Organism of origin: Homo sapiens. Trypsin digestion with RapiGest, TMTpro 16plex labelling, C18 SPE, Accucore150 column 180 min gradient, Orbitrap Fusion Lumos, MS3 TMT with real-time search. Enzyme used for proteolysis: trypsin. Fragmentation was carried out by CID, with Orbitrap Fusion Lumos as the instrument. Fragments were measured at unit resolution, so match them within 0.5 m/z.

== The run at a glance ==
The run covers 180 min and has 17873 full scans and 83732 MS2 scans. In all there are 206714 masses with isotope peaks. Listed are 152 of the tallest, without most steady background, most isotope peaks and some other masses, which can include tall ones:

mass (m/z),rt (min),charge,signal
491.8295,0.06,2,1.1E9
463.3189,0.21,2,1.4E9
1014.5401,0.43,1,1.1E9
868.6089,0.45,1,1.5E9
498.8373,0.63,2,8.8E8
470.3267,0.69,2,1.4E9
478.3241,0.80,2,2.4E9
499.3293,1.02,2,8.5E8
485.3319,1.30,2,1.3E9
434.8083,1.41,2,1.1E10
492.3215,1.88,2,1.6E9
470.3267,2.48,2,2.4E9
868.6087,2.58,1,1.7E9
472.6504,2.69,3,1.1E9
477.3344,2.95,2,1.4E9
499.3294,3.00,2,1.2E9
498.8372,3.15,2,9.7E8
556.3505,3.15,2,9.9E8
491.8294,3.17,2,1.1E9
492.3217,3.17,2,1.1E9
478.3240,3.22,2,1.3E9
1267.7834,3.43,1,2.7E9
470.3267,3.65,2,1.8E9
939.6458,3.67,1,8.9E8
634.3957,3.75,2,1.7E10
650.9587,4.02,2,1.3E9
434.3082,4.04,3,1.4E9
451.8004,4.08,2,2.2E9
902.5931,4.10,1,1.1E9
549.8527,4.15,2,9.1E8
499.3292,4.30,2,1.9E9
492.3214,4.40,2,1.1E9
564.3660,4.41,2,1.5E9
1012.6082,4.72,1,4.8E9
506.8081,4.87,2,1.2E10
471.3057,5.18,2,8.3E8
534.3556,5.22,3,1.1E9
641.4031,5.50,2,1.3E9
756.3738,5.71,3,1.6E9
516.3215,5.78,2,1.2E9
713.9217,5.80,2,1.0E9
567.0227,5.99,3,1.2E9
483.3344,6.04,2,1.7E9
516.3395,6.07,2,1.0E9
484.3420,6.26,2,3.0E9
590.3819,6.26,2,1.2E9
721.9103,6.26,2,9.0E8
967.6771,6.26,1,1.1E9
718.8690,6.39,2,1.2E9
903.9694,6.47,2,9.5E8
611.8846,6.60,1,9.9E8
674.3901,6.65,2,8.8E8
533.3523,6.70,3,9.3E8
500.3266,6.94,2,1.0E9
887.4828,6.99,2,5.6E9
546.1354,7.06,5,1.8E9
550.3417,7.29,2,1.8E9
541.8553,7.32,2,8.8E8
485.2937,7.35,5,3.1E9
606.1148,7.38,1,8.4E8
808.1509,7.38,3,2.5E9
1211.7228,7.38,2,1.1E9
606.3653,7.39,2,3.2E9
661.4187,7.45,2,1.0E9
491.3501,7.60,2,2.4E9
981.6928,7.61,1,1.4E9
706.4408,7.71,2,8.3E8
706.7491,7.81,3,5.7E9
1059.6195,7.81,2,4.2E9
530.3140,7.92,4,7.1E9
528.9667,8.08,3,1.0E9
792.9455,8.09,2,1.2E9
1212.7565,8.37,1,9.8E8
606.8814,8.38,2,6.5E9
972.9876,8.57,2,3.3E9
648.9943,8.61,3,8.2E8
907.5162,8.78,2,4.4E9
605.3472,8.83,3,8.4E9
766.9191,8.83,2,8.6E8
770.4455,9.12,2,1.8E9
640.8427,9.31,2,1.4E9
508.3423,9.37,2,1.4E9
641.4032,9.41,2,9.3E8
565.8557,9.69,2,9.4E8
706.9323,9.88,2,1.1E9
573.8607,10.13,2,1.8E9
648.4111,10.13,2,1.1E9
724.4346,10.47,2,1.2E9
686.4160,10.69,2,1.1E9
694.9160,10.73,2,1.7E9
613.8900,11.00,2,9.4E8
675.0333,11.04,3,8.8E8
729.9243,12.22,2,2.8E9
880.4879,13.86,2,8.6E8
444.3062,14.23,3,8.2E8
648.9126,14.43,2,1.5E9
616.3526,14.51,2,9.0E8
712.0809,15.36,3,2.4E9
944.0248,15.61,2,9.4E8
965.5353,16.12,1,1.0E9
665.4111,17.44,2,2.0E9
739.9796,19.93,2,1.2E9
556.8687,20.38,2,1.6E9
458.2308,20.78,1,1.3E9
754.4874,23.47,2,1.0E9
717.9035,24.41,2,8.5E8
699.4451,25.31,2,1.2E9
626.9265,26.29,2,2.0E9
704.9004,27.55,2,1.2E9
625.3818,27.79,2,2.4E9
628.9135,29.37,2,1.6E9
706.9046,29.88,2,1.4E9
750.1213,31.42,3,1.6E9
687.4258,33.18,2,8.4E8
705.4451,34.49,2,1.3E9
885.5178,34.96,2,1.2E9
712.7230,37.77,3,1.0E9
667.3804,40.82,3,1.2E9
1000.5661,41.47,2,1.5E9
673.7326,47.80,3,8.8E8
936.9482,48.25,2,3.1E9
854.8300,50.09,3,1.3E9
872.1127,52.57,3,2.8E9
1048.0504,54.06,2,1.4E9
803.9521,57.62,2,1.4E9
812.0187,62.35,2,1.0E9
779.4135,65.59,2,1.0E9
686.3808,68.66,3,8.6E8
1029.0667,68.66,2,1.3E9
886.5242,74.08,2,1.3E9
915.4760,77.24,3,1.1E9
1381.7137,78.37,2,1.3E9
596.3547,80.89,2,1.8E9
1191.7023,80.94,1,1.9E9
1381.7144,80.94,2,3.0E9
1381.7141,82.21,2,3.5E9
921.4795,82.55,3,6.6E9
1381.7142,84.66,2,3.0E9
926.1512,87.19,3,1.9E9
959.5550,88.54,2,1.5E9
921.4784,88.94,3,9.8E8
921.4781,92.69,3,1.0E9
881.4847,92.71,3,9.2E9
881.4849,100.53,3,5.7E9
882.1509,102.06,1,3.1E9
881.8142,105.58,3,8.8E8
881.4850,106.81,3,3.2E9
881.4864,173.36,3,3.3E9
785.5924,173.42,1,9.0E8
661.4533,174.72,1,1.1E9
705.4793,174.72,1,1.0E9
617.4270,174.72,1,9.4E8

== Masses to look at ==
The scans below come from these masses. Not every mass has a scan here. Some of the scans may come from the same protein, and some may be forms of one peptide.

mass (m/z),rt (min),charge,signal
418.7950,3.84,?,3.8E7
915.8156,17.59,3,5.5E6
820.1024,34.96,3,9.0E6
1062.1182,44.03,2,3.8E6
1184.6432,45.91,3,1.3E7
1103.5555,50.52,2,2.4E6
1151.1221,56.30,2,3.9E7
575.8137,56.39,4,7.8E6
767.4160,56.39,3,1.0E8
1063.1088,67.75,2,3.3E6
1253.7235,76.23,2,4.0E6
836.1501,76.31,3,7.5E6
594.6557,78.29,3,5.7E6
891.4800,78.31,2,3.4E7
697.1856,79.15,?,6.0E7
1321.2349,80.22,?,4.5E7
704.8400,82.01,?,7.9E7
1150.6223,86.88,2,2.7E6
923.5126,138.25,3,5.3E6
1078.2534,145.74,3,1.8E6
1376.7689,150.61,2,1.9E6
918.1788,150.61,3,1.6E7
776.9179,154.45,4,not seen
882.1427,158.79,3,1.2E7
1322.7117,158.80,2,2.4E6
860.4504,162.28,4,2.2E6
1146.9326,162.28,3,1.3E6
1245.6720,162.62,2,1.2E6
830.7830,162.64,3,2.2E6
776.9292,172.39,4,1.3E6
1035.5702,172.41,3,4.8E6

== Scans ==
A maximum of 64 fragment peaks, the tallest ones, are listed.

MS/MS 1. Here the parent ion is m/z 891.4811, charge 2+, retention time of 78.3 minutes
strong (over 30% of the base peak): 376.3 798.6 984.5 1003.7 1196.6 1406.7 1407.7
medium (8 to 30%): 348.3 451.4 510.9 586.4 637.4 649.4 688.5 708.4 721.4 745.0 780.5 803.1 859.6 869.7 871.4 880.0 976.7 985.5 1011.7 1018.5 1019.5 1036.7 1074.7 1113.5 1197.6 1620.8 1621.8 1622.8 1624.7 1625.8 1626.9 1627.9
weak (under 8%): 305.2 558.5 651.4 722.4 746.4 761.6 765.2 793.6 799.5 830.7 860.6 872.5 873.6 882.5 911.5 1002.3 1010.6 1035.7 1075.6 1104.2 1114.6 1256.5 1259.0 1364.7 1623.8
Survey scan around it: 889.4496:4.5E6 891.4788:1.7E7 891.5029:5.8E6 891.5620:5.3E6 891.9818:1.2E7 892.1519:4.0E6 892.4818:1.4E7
Annotation:
a1: 348.3
b1: 376.3
a3: 558.5
b3: 586.4
y6: 708.4
b5-18: 780.5
b5: 798.6
b5+i: 799.5
y7: 871.4
y7+i: 872.5
prec-18^2: 882.5
b6: 911.5
y8: 984.5
y8+i: 985.5
b7: 1074.7
b7+i: 1075.6
y10: 1196.6
y10+i: 1197.6
y12: 1406.7
y12+i: 1407.7
Top candidate: (+304.21)-APLPDLYPFGTMR [good]
Source protein: Probable ATP-dependent RNA helicase DDX17 (DDX17, Q92841)

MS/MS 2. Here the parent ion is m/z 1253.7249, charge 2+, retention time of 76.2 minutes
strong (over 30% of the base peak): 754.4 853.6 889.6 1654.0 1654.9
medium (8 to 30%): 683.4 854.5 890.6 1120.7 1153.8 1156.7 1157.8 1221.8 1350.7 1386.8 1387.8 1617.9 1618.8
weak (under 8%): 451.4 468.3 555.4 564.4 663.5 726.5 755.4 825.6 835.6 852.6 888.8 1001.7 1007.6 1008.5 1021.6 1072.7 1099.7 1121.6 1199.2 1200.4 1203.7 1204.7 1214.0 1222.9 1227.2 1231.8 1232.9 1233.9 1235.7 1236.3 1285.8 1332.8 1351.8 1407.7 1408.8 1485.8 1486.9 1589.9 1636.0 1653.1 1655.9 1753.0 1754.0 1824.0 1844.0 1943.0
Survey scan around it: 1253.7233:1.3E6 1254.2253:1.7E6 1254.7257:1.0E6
Annotation:
y1: 451.4
b1: 468.3
b2: 555.4
y2: 564.4
y3: 663.5
b3: 683.4
a4: 726.5
b4: 754.4
b4+i: 755.4
a5: 825.6
b5-18: 835.6
b5: 853.6
b5+i: 854.5
y5: 889.6
y5+i: 890.6
b7: 1021.6
y7: 1099.7
b8: 1120.7
b8+i: 1121.6
y8: 1156.7
y8+i: 1157.8
b9-18: 1203.7
b9: 1221.8
b9+i: 1222.9
y9: 1285.8
b10-18: 1332.8
b10: 1350.7
b10+i: 1351.8
y10: 1386.8
y10+i: 1387.8
b11: 1407.7
b11+i: 1408.8
y11: 1485.8
a13: 1589.9
b13: 1617.9
b13+i: 1618.8
y13-18: 1636.0
y13: 1654.0
y13+i: 1654.9
y14: 1753.0
y14+i: 1754.0
y15: 1824.0
b15: 1844.0
b16: 1943.0
Top candidate: (+304.21)-YSQAVPAVTEGPIPEVLK(+304.21) [firm]
Source protein: Cathepsin D (CTSD, P07339)

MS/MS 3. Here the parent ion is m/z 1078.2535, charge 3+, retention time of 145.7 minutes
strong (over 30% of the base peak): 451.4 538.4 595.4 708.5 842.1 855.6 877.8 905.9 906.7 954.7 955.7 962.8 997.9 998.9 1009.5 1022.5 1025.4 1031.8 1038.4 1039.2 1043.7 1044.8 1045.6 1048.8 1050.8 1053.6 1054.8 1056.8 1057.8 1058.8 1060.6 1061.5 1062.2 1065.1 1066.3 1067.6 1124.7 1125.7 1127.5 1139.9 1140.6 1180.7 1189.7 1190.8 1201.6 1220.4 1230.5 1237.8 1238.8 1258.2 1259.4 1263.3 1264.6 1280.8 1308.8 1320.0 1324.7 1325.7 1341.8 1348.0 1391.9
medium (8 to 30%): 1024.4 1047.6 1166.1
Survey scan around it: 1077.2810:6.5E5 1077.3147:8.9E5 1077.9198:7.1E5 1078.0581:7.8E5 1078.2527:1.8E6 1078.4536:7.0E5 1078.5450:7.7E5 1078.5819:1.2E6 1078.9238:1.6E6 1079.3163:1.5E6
Annotation:
y1: 451.4
y2: 538.4
y3: 595.4
y4: 708.5
b13^2: 842.1
y5: 855.6
b14^2: 877.8
b15^2: 905.9
y6 or y17^2: 954.7
b16^2: 962.8
b18^2: 1054.8
y7: 1067.6
y8: 1124.7
y8+i: 1125.7
b20^2: 1139.9
y9: 1237.8
y10: 1308.8
b9: 1324.7
b9+i: 1325.7
b24^2: 1348.0
Top candidate: (+304.21)-TNLYQDDAVTGEAAGLALGLVM(+15.99)LGSK(+304.21) with an M+1 precursor [tentative] or (+304.21)-TN(+0.98)LYQDDAVTGEAAGLALGLVM(+15.99)LGSK(+304.21) [speculative] or (+304.21)-TNLYQ(+0.98)DDAVTGEAAGLALGLVM(+15.99)LGSK(+304.21) [speculative]
Source protein: 26S proteasome non-ATPase regulatory subunit 1 (PSMD1, Q99460), if the peptide is right

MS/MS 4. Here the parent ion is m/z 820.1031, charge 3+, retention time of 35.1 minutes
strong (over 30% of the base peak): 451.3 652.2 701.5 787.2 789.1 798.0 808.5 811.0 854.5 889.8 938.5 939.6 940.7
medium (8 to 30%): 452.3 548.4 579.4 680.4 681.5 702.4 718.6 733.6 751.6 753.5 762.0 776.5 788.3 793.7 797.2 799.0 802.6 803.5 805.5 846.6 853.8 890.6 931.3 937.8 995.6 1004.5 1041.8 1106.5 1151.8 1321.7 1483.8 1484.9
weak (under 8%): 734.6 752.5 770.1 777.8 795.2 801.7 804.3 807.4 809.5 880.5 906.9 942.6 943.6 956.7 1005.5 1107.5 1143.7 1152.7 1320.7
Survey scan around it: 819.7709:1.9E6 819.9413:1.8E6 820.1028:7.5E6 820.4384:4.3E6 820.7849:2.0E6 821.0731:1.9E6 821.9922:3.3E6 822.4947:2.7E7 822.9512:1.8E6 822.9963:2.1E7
Annotation:
y1: 451.3
y1+i: 452.3
b2: 548.4
y2: 579.4
y3: 680.4
b10^2: 718.6
y4-18: 733.6
y4: 751.6
y4+i: 752.5
b11^2: 762.0
b12^2: 797.2
y5-18: 846.6
b13^2: 853.8
b14-18^2: 880.5
b14^2: 889.8
b7: 1106.5
b7+i: 1107.5
b9: 1320.7
Top candidate: (+304.21)-DQTDDQVTIDSALATQK(+304.21) with an M+1 precursor [good]
Source protein: Isocitrate dehydrogenase [NADP], mitochondrial (IDH2, P48735)

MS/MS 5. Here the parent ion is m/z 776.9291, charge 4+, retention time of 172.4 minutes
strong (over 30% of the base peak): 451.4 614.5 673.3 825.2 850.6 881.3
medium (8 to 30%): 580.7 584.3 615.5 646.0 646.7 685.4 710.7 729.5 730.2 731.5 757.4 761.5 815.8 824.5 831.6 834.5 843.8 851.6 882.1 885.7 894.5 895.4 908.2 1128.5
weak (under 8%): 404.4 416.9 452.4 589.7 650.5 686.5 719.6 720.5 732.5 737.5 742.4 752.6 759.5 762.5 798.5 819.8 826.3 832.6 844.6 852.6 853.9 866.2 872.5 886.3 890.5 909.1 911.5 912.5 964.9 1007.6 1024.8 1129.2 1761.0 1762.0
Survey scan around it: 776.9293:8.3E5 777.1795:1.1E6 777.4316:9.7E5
Annotation:
b1: 404.4
y1: 451.4
y1+i: 452.4
y2: 614.5
y2+i: 615.5
b9^2: 646.0
b3: 650.5
y8^2: 673.3
b10^2: 710.7
b4-18: 719.6
y9^2: 729.5
b4: 737.5
y3: 761.5
y3+i: 762.5
b12-18^2: 815.8
b12^2: 824.5
y11-18^2: 834.5
y11^2: 843.8
b5: 850.6
b5+i: 851.6
b13^2: 881.3
y4: 890.5
y12^2: 908.2
y13^2: 964.9
y16^2: 1128.5
b13: 1761.0
Top candidate: (+304.21)-VFVSLPTELEDLIPEVEEFYK(+304.21) [firm]
Source protein: Cullin-5 (CUL5, Q93034)

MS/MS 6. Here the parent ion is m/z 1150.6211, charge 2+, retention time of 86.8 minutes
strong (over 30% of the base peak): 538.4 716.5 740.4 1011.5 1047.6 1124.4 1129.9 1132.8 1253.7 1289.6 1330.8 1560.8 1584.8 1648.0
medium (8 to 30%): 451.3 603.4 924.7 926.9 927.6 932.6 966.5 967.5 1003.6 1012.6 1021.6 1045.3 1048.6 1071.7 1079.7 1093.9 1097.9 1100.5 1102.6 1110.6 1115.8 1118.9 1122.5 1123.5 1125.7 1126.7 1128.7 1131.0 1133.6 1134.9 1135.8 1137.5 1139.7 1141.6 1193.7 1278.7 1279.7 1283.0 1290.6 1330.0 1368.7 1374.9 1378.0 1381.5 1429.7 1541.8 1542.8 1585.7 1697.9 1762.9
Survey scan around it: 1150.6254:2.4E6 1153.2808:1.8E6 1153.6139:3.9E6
Annotation:
y1: 451.3
y2: 538.4
b3: 603.4
b4: 716.5
y4: 740.4
y6: 924.7
b6: 932.6
y7: 1011.5
y7+i: 1012.6
b7: 1047.6
b7+i: 1048.6
prec-18^2: 1141.6
y9: 1253.7
b9: 1289.6
b9+i: 1290.6
y10: 1368.7
b11-18: 1429.7
b12: 1560.8
y12: 1584.8
y12+i: 1585.7
b13: 1648.0
y13: 1697.9
b14: 1762.9
Top candidate: (+304.21)-ANLISEDIESAISDSK(+304.21) [firm]
Source protein: Epidermal growth factor receptor kinase substrate 8 (EPS8, Q12929)

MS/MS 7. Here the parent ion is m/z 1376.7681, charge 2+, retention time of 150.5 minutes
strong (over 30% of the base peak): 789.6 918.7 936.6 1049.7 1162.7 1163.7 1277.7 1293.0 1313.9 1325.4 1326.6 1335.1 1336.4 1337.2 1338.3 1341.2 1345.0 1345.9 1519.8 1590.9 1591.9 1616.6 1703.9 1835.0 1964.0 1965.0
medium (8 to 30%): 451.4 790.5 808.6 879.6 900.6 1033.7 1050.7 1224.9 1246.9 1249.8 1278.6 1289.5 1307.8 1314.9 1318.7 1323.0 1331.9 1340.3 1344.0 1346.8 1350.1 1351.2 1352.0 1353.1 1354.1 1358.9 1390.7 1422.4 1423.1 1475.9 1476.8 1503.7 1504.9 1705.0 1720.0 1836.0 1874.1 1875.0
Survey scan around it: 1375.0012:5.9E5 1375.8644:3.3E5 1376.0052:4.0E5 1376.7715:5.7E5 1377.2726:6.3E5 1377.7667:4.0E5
Annotation:
y1: 451.4
y4: 789.6
b5: 808.6
b6: 879.6
y5-18: 900.6
y5: 918.7
b7: 936.6
y6: 1033.7
b8: 1049.7
b8+i: 1050.7
b9 or y7: 1162.7
b10: 1249.8
y8: 1277.7
y8+i: 1278.6
y9: 1390.7
b12: 1475.9
b12+i: 1476.8
y10: 1503.7
y10+i: 1504.9
y11: 1590.9
y11+i: 1591.9
y12: 1703.9
y12+i: 1705.0
b14: 1720.0
b15: 1835.0
b15+i: 1836.0
y14: 1874.1
y14+i: 1875.0
b16: 1964.0
b16+i: 1965.0
Top candidate: (+304.21)-MITSAAGIISLLDEDEPQLK(+304.21) [firm]
Source protein: 26S proteasome non-ATPase regulatory subunit 1 (PSMD1, Q99460)

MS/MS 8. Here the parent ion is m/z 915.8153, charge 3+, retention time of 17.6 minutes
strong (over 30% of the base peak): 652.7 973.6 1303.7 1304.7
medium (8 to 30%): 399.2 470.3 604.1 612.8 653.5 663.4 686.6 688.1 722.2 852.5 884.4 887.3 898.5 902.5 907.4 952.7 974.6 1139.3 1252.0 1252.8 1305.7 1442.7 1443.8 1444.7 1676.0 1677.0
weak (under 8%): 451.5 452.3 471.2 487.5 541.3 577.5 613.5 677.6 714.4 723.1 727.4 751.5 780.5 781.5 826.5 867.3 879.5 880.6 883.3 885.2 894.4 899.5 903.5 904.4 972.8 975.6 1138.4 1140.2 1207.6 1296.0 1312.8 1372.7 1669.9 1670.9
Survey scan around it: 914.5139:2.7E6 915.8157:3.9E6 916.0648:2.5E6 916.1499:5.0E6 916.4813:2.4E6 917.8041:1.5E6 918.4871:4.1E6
Annotation:
y4: 470.3
y4+i: 471.2
y11^2: 604.1
y12^2: 652.7
b4: 663.4
b12^2: 686.6
y13^2: 688.1
b13^2: 722.2
y6: 727.4
y7: 826.5
y17^2: 887.3
b7: 902.5
b7+i: 903.5
b8: 973.6
b8+i: 974.6
b23^2: 1252.0
y12: 1303.7
b13: 1442.7
b13+i: 1443.8
y16: 1676.0
y16+i: 1677.0
Top candidate: (+304.21)-ESAAPAAAPTAEAPPPSVVTRPEPQ [good]
Source protein: Probable ATP-dependent RNA helicase DDX17 (DDX17, Q92841)

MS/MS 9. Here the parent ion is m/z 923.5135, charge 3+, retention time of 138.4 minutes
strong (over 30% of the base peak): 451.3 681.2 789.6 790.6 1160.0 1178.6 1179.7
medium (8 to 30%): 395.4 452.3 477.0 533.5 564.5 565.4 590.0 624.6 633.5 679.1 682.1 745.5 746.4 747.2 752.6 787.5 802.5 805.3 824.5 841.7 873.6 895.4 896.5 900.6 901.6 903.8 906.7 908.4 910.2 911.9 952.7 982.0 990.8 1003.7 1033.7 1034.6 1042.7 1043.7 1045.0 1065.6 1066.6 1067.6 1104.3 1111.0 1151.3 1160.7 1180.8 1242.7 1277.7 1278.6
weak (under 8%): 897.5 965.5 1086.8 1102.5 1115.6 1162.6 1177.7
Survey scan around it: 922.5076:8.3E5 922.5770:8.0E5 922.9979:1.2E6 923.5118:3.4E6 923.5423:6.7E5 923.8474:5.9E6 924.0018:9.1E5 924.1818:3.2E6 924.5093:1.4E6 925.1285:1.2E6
Compared with scan 7, this peptide measures about 16.00 Da heavier. Recurring here: scan 7's y1, y4, y6 and y8. Moved by the same mass: scan 7's b5 to 824.5, b8 to 1065.6.
Annotation:
y4^2: 395.4
y1: 451.3
y2: 564.5
b10-18^2: 624.6
b10^2: 633.5
b11-18^2: 681.2
b12^2: 746.4
y10^2: 752.6
y4: 789.6
y4+i: 790.6
b5: 824.5
b16^2: 990.8
y6: 1033.7
y6+i: 1034.6
b8: 1065.6
y18^2: 1102.5
b19^2: 1160.0
b9-18: 1160.7
y7: 1162.6
b9: 1178.6
y8: 1277.7
y8+i: 1278.6
Top candidate: (+304.21)-M(+15.99)ITSAAGIISLLDEDEPQLK(+304.21) [firm]
Source protein: 26S proteasome non-ATPase regulatory subunit 1 (PSMD1, Q99460)

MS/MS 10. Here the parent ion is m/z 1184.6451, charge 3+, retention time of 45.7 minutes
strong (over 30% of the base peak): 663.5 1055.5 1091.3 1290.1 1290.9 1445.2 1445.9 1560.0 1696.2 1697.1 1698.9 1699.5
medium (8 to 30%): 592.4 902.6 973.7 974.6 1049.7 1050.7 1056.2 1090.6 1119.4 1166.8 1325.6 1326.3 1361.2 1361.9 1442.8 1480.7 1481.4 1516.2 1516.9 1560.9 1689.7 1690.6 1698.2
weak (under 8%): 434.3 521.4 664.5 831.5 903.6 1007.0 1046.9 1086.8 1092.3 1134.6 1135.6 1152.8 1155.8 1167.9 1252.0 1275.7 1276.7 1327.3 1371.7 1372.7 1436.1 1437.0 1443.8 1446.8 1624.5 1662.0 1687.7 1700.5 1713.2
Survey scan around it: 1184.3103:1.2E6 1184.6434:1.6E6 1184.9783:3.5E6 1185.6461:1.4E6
Annotation:
b1: 434.3
b2: 521.4
b3: 592.4
b4: 663.5
b4+i: 664.5
b6: 831.5
b7: 902.6
b7+i: 903.6
b8: 973.7
b8+i: 974.6
y10: 1050.7
y20^2: 1055.5
y21^2: 1091.3
y22^2: 1155.8
b23^2: 1252.0
y12: 1276.7
y25^2: 1290.1
y26^2: 1325.6
y27^2: 1361.2
b12: 1371.7
b12+i: 1372.7
b13: 1442.8
b13+i: 1443.8
y29^2: 1445.2
y30^2: 1480.7
y31^2: 1516.2
y32^2: 1560.0
b32^2: 1689.7
Top candidate: (+304.21)-ESAAPAAAPTAEAPPPSVVTRPEPQ(+0.98)ALPSPAIR [speculative]
Source protein: Probable ATP-dependent RNA helicase DDX17 (DDX17, Q92841), if the peptide is right

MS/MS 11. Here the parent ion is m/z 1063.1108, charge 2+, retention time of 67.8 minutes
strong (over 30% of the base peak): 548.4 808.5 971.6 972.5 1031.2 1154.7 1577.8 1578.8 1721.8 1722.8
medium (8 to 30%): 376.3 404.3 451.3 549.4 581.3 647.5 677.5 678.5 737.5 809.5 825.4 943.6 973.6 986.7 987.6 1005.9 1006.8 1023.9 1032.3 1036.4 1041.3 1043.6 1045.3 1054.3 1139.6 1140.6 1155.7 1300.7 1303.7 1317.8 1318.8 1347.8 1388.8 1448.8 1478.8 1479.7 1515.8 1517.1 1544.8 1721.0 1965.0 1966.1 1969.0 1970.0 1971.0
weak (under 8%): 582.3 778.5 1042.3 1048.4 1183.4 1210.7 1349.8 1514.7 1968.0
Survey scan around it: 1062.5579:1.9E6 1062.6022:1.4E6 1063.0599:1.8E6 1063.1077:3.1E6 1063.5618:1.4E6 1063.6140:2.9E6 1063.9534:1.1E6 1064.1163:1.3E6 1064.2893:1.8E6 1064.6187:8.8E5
Annotation:
y1: 451.3
y2: 548.4
y2+i: 549.4
y3: 647.5
b4: 737.5
b5: 808.5
b5+i: 809.5
a6: 943.6
b6: 971.6
b6+i: 972.5
y6: 986.7
y6+i: 987.6
prec-18^2: 1054.3
b8: 1139.6
b8+i: 1140.6
y8: 1154.7
y8+i: 1155.7
y9-17: 1300.7
y9: 1317.8
y9+i: 1318.8
b10: 1349.8
y10: 1388.8
b11: 1478.8
b11+i: 1479.7
b12: 1577.8
b12+i: 1578.8
Top candidate: (+304.21)-PSTFAYPAPLEVPK(+304.21) [firm]
Source protein: 26S proteasome non-ATPase regulatory subunit 1 (PSMD1, Q99460)

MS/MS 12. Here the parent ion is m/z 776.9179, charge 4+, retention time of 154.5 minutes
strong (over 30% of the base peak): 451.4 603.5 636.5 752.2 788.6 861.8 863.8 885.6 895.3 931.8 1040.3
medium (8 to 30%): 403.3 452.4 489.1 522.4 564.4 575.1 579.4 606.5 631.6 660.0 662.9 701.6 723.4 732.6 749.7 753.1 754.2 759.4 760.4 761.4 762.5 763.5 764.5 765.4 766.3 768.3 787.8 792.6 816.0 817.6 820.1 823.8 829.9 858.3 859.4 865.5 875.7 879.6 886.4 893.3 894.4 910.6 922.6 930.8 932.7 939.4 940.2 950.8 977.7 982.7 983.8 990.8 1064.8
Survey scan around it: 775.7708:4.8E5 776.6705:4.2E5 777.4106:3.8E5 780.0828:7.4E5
Annotation:
y1: 451.4
y1+i: 452.4
y2: 522.4
y3: 579.4
y4: 636.5
y5: 723.4
b14^2: 861.8
b6: 863.8
b16^2: 990.8
b17^2: 1040.3
y18^2: 1064.8
Top candidate: (+304.21)-SAVTSLLDGLNQAFEEVSSQSGGAK(+304.21) with an M+1 precursor [good]
Source protein: Nesprin-1 (SYNE1, Q8NF91)

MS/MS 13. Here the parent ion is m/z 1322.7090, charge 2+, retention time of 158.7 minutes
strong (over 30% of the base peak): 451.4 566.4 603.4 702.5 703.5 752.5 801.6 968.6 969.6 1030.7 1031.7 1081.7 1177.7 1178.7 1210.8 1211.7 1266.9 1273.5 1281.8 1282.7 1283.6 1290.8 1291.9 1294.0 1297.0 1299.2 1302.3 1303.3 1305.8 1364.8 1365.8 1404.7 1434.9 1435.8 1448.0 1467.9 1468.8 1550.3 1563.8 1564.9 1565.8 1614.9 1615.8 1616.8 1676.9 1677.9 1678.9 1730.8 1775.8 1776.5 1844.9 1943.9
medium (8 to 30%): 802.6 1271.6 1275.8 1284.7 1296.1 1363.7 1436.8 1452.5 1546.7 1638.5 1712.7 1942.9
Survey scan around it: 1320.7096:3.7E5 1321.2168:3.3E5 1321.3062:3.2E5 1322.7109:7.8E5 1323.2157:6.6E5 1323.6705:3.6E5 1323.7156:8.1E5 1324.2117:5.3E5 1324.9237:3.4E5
Annotation:
y1: 451.4
y2: 566.4
b3: 603.4
b4: 702.5
b4+i: 703.5
y4: 752.5
b5: 801.6
b5+i: 802.6
y6: 968.6
y6+i: 969.6
b7: 1030.7
y7: 1081.7
b8: 1177.7
b8+i: 1178.7
y8: 1210.8
y8+i: 1211.7
y9: 1281.8
y9+i: 1282.7
b9: 1363.7
b10: 1434.9
y10: 1467.9
b11: 1563.8
y11: 1614.9
b12: 1676.9
y14: 1942.9
Top candidate: (+304.21)-LNAVVNDFWAEISESVDK(+304.21) [firm]
Source protein: 26S proteasome non-ATPase regulatory subunit 1 (PSMD1, Q99460)

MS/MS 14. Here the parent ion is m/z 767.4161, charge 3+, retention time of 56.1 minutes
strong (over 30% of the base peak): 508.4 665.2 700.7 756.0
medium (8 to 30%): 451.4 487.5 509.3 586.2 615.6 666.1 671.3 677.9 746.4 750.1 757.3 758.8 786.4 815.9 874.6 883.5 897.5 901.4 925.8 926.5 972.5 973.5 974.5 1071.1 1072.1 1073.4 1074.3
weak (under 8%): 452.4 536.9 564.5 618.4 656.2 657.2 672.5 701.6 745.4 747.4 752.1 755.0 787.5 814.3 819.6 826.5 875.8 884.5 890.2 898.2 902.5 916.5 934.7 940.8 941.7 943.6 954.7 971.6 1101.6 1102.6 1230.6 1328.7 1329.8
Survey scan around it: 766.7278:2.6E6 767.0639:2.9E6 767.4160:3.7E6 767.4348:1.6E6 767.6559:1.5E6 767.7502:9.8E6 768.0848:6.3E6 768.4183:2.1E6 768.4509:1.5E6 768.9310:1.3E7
Annotation:
y1 or y5^2: 451.4
y2: 508.4
y2+i: 509.3
b8^2: 615.6
b3: 618.4
b9^2: 665.2
y3: 671.3
y3+i: 672.5
b10^2: 700.7
b4: 746.4
b4+i: 747.4
y4: 786.4
y4+i: 787.5
b12^2: 815.9
b5: 874.6
y5-18: 883.5
y5: 901.4
y5+i: 902.5
b14-18^2: 916.5
b14^2 or y14-17^2: 925.8
y6: 972.5
b6: 973.5
b6+i: 974.5
b7: 1101.6
b9: 1328.7
b9+i: 1329.8
Top candidate: (+304.21)-ELAQQVQQVADDYGK(+304.21) [firm]
Source protein: Probable ATP-dependent RNA helicase DDX17 (DDX17, Q92841)

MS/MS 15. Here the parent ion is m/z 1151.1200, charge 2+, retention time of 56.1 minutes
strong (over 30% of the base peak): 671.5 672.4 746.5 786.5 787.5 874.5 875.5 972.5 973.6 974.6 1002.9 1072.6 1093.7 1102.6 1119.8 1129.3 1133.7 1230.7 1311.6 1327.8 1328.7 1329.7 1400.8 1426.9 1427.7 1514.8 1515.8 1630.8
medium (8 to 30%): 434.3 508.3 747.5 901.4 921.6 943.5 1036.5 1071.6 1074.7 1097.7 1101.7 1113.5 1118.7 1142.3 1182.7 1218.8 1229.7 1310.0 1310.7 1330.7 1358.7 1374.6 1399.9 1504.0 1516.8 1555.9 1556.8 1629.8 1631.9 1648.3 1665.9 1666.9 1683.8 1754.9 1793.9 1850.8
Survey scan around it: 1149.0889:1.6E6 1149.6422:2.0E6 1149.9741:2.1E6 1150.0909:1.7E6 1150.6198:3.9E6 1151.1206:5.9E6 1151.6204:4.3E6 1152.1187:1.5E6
Annotation:
b1: 434.3
y2: 508.3
y3: 671.5
y3+i: 672.4
b4: 746.5
b4+i: 747.5
y4: 786.5
b5: 874.5
y5: 901.4
y6: 972.5
b6: 973.6
b6+i: 974.6
y7: 1071.6
a7: 1074.7
b7: 1102.6
prec-18^2: 1142.3
y8-17: 1182.7
b8: 1230.7
y9-18: 1310.7
y9: 1328.7
b9: 1329.7
b9+i: 1330.7
b10: 1400.8
y10: 1427.7
b11: 1515.8
b11+i: 1516.8
y11: 1555.9
y11+i: 1556.8
b12: 1630.8
b12+i: 1631.9
y12-18: 1665.9
y12-18+i: 1666.9
y12: 1683.8
y13: 1754.9
b13: 1793.9
b14: 1850.8
Top candidate: (+304.21)-ELAQQVQ(+0.98)QVADDYGK(+304.21) [tentative] or (+304.21)-ELAQQVQQ(+0.98)VADDYGK(+304.21) [speculative] or (+304.21)-ELAQQ(+0.98)VQQVADDYGK(+304.21) [speculative]
Source protein: Probable ATP-dependent RNA helicase DDX17 (DDX17, Q92841)

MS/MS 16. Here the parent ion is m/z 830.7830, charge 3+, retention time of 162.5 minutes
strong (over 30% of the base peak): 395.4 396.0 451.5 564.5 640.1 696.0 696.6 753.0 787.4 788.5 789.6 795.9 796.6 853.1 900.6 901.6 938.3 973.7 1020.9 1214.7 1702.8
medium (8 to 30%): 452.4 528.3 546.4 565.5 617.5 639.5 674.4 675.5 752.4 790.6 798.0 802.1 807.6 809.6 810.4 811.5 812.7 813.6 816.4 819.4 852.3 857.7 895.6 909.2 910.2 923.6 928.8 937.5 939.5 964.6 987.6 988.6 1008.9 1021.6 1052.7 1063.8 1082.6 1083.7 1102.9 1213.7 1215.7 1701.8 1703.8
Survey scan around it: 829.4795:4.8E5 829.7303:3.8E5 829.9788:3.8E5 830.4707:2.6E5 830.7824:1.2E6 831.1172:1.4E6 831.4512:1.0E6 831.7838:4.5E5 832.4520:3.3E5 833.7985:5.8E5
Compared with scan 7, the neutral mass is about 262.19 Da lighter. The peaks in common include scan 7's y1 and y4. Moved by the same mass: scan 7's b5 to 546.4, b6 to 617.5, b7 to 674.4, b8 to 787.4, b10 to 987.6.
Annotation:
y4^2: 395.4
y1: 451.5
y1+i: 452.4
b5-18: 528.3
b5: 546.4
y2: 564.5
y2+i: 565.5
b6: 617.5
y8^2: 639.5
b7: 674.4
y9^2: 696.0
y10^2: 752.4
b8: 787.4
b8+i: 788.5
y4: 789.6
y4+i: 790.6
y11^2: 795.9
b9: 900.6
y13^2: 909.2
y14-18^2: 928.8
y14^2: 937.5
b10: 987.6
y16^2: 1008.9
b19^2: 1020.9
b11-18: 1082.6
y18^2: 1102.9
b12: 1213.7
b16: 1701.8
Top candidate: (+42.01)-MITSAAGIISLLDEDEPQLK(+304.21) [firm]
Source protein: 26S proteasome non-ATPase regulatory subunit 1 (PSMD1, Q99460)

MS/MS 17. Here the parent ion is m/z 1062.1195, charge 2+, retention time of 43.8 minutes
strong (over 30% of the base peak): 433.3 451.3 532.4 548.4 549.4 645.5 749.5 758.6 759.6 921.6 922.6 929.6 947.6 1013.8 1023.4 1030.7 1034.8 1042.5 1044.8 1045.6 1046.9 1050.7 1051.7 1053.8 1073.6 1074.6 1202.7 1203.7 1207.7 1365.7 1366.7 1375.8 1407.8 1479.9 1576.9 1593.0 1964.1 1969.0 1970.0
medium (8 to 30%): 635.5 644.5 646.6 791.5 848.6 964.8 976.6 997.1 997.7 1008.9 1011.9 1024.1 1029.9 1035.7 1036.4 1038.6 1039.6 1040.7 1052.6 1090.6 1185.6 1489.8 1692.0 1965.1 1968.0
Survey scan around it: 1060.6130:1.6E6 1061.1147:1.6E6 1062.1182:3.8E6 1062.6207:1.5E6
Annotation:
b1: 433.3
y1: 451.3
b2: 532.4
y2: 548.4
y2+i: 549.4
y3: 635.5
b3: 645.5
b3+i: 646.6
y4: 749.5
b4: 758.6
b4+i: 759.6
y5: 848.6
b5: 921.6
y6: 976.6
b6: 1050.7
y7: 1073.6
y8-17: 1185.6
y8: 1202.7
y8+i: 1203.7
y9: 1365.7
Top candidate: (+304.21)-QVLLYEPQVNSPK(+304.21) [firm]
Source protein: Cullin-5 (CUL5, Q93034)

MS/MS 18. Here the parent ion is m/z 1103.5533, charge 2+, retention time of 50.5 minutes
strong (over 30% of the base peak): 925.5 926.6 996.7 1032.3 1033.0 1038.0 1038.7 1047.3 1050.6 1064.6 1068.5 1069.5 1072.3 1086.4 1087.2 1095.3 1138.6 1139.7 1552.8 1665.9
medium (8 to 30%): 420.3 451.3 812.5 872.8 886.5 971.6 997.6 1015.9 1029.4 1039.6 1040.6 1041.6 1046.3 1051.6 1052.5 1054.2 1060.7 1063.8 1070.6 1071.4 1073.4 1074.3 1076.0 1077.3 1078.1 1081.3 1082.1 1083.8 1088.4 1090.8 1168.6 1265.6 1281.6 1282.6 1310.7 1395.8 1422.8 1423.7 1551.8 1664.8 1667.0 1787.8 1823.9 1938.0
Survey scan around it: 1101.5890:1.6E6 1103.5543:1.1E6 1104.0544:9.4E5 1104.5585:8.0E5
Annotation:
b1: 420.3
b4 or y15^2: 812.5
b5: 925.5
y10: 1068.5
y10+i: 1069.5
b7: 1138.6
y12: 1281.6
b10: 1422.8
b10+i: 1423.7
b11: 1551.8
b12: 1664.8
Top candidate: (+304.21)-DYTQINVGNLELSANHN [firm]
Source protein: Probable ATP-dependent RNA helicase DDX17 (DDX17, Q92841)

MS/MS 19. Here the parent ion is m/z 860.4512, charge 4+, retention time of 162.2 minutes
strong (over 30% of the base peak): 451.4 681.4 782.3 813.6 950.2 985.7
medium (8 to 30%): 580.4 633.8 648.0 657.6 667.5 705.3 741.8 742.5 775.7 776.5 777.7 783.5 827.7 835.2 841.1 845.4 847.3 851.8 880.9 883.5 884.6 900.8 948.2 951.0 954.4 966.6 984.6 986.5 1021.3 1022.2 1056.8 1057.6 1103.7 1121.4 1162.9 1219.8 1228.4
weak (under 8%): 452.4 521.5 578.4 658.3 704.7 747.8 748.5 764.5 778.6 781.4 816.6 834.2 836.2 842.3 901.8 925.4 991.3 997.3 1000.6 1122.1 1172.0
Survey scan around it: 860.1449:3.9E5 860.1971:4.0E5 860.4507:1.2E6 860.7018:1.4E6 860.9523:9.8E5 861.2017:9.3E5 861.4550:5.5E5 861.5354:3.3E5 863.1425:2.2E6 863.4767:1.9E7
Annotation:
y1: 451.4
y1+i: 452.4
b6^2: 521.5
y2: 580.4
y3: 667.5
y4-18: 764.5
b12^2: 777.7
y4: 782.3
y4+i: 783.5
b13^2: 835.2
y5: 883.5
y5+i: 884.6
b14^2: 900.8
b15^2: 950.2
y6: 984.6
b16^2: 985.7
b17^2: 1021.3
b18^2: 1056.8
b19^2: 1121.4
b20-18^2: 1162.9
b21^2: 1228.4
Top candidate: (+304.21)-DLEEHIISAGLADMVAAAETITTDSEK(+304.21) [firm]
Source protein: Cullin-5 (CUL5, Q93034)

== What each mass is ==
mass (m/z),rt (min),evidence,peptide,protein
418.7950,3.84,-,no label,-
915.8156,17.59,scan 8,(+304.21)-ESAAPAAAPTAEAPPPSVVTRPEPQ,DDX17
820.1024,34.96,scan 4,(+304.21)-DQTDDQVTIDSALATQK(+304.21) with an M+1 precursor,IDH2
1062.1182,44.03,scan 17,(+304.21)-QVLLYEPQVNSPK(+304.21),CUL5
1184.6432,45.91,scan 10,(+304.21)-ESAAPAAAPTAEAPPPSVVTRPEPQ(+0.98)ALPSPAIR (only a guess),"DDX17, if the peptide is right"
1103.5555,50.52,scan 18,(+304.21)-DYTQINVGNLELSANHN,DDX17
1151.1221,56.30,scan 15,(+304.21)-ELAQQVQ(+0.98)QVADDYGK(+304.21) (site uncertain),DDX17
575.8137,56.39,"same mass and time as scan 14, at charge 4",(+304.21)-ELAQQVQQVADDYGK(+304.21),DDX17
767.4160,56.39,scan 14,(+304.21)-ELAQQVQQVADDYGK(+304.21),DDX17
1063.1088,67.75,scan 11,(+304.21)-PSTFAYPAPLEVPK(+304.21),PSMD1
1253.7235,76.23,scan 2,(+304.21)-YSQAVPAVTEGPIPEVLK(+304.21),CTSD
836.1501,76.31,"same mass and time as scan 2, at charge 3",(+304.21)-YSQAVPAVTEGPIPEVLK(+304.21),CTSD
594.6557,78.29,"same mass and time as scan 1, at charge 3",(+304.21)-APLPDLYPFGTMR,DDX17
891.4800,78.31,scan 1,(+304.21)-APLPDLYPFGTMR,DDX17
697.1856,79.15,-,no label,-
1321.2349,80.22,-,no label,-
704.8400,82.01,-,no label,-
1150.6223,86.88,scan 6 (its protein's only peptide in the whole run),(+304.21)-ANLISEDIESAISDSK(+304.21),EPS8 (rests on one peptide)
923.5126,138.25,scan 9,(+304.21)-M(+15.99)ITSAAGIISLLDEDEPQLK(+304.21),PSMD1
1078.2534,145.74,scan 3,(+304.21)-TNLYQDDAVTGEAAGLALGLVM(+15.99)LGSK(+304.21) with an M+1 precursor (only a guess),"PSMD1, if the peptide is right"
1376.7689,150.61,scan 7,(+304.21)-MITSAAGIISLLDEDEPQLK(+304.21),PSMD1
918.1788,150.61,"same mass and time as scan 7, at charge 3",(+304.21)-MITSAAGIISLLDEDEPQLK(+304.21),PSMD1
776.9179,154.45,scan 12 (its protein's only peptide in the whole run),(+304.21)-SAVTSLLDGLNQAFEEVSSQSGGAK(+304.21) with an M+1 precursor,SYNE1 (rests on one peptide)
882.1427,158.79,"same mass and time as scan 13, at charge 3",(+304.21)-LNAVVNDFWAEISESVDK(+304.21),PSMD1
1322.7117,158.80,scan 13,(+304.21)-LNAVVNDFWAEISESVDK(+304.21),PSMD1
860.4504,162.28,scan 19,(+304.21)-DLEEHIISAGLADMVAAAETITTDSEK(+304.21),CUL5
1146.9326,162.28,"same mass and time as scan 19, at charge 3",(+304.21)-DLEEHIISAGLADMVAAAETITTDSEK(+304.21),CUL5
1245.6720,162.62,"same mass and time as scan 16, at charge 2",(+42.01)-MITSAAGIISLLDEDEPQLK(+304.21),PSMD1
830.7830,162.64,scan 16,(+42.01)-MITSAAGIISLLDEDEPQLK(+304.21),PSMD1
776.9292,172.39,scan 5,(+304.21)-VFVSLPTELEDLIPEVEEFYK(+304.21),CUL5
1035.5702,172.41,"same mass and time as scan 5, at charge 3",(+304.21)-VFVSLPTELEDLIPEVEEFYK(+304.21),CUL5

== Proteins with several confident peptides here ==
- Scans 1, 8, 14, 15 and 18: 4 peptides of Probable ATP-dependent RNA helicase DDX17 (DDX17, Q92841). These scans cover residues 36-60, 69-81, 255-269 and 373-389 of its 729 residues. Scan 10 may belong here too.
- Scans 5, 17 and 19: 3 peptides of Cullin-5 (CUL5, Q93034). These scans cover residues 313-339, 543-563 and 646-658 of its 780 residues.
- Scans 7, 9, 11, 13 and 16: 3 peptides of 26S proteasome non-ATPase regulatory subunit 1 (PSMD1, Q99460). These scans cover residues 1-20, 27-44 and 808-821 of its 953 residues. Scan 3 may belong here too.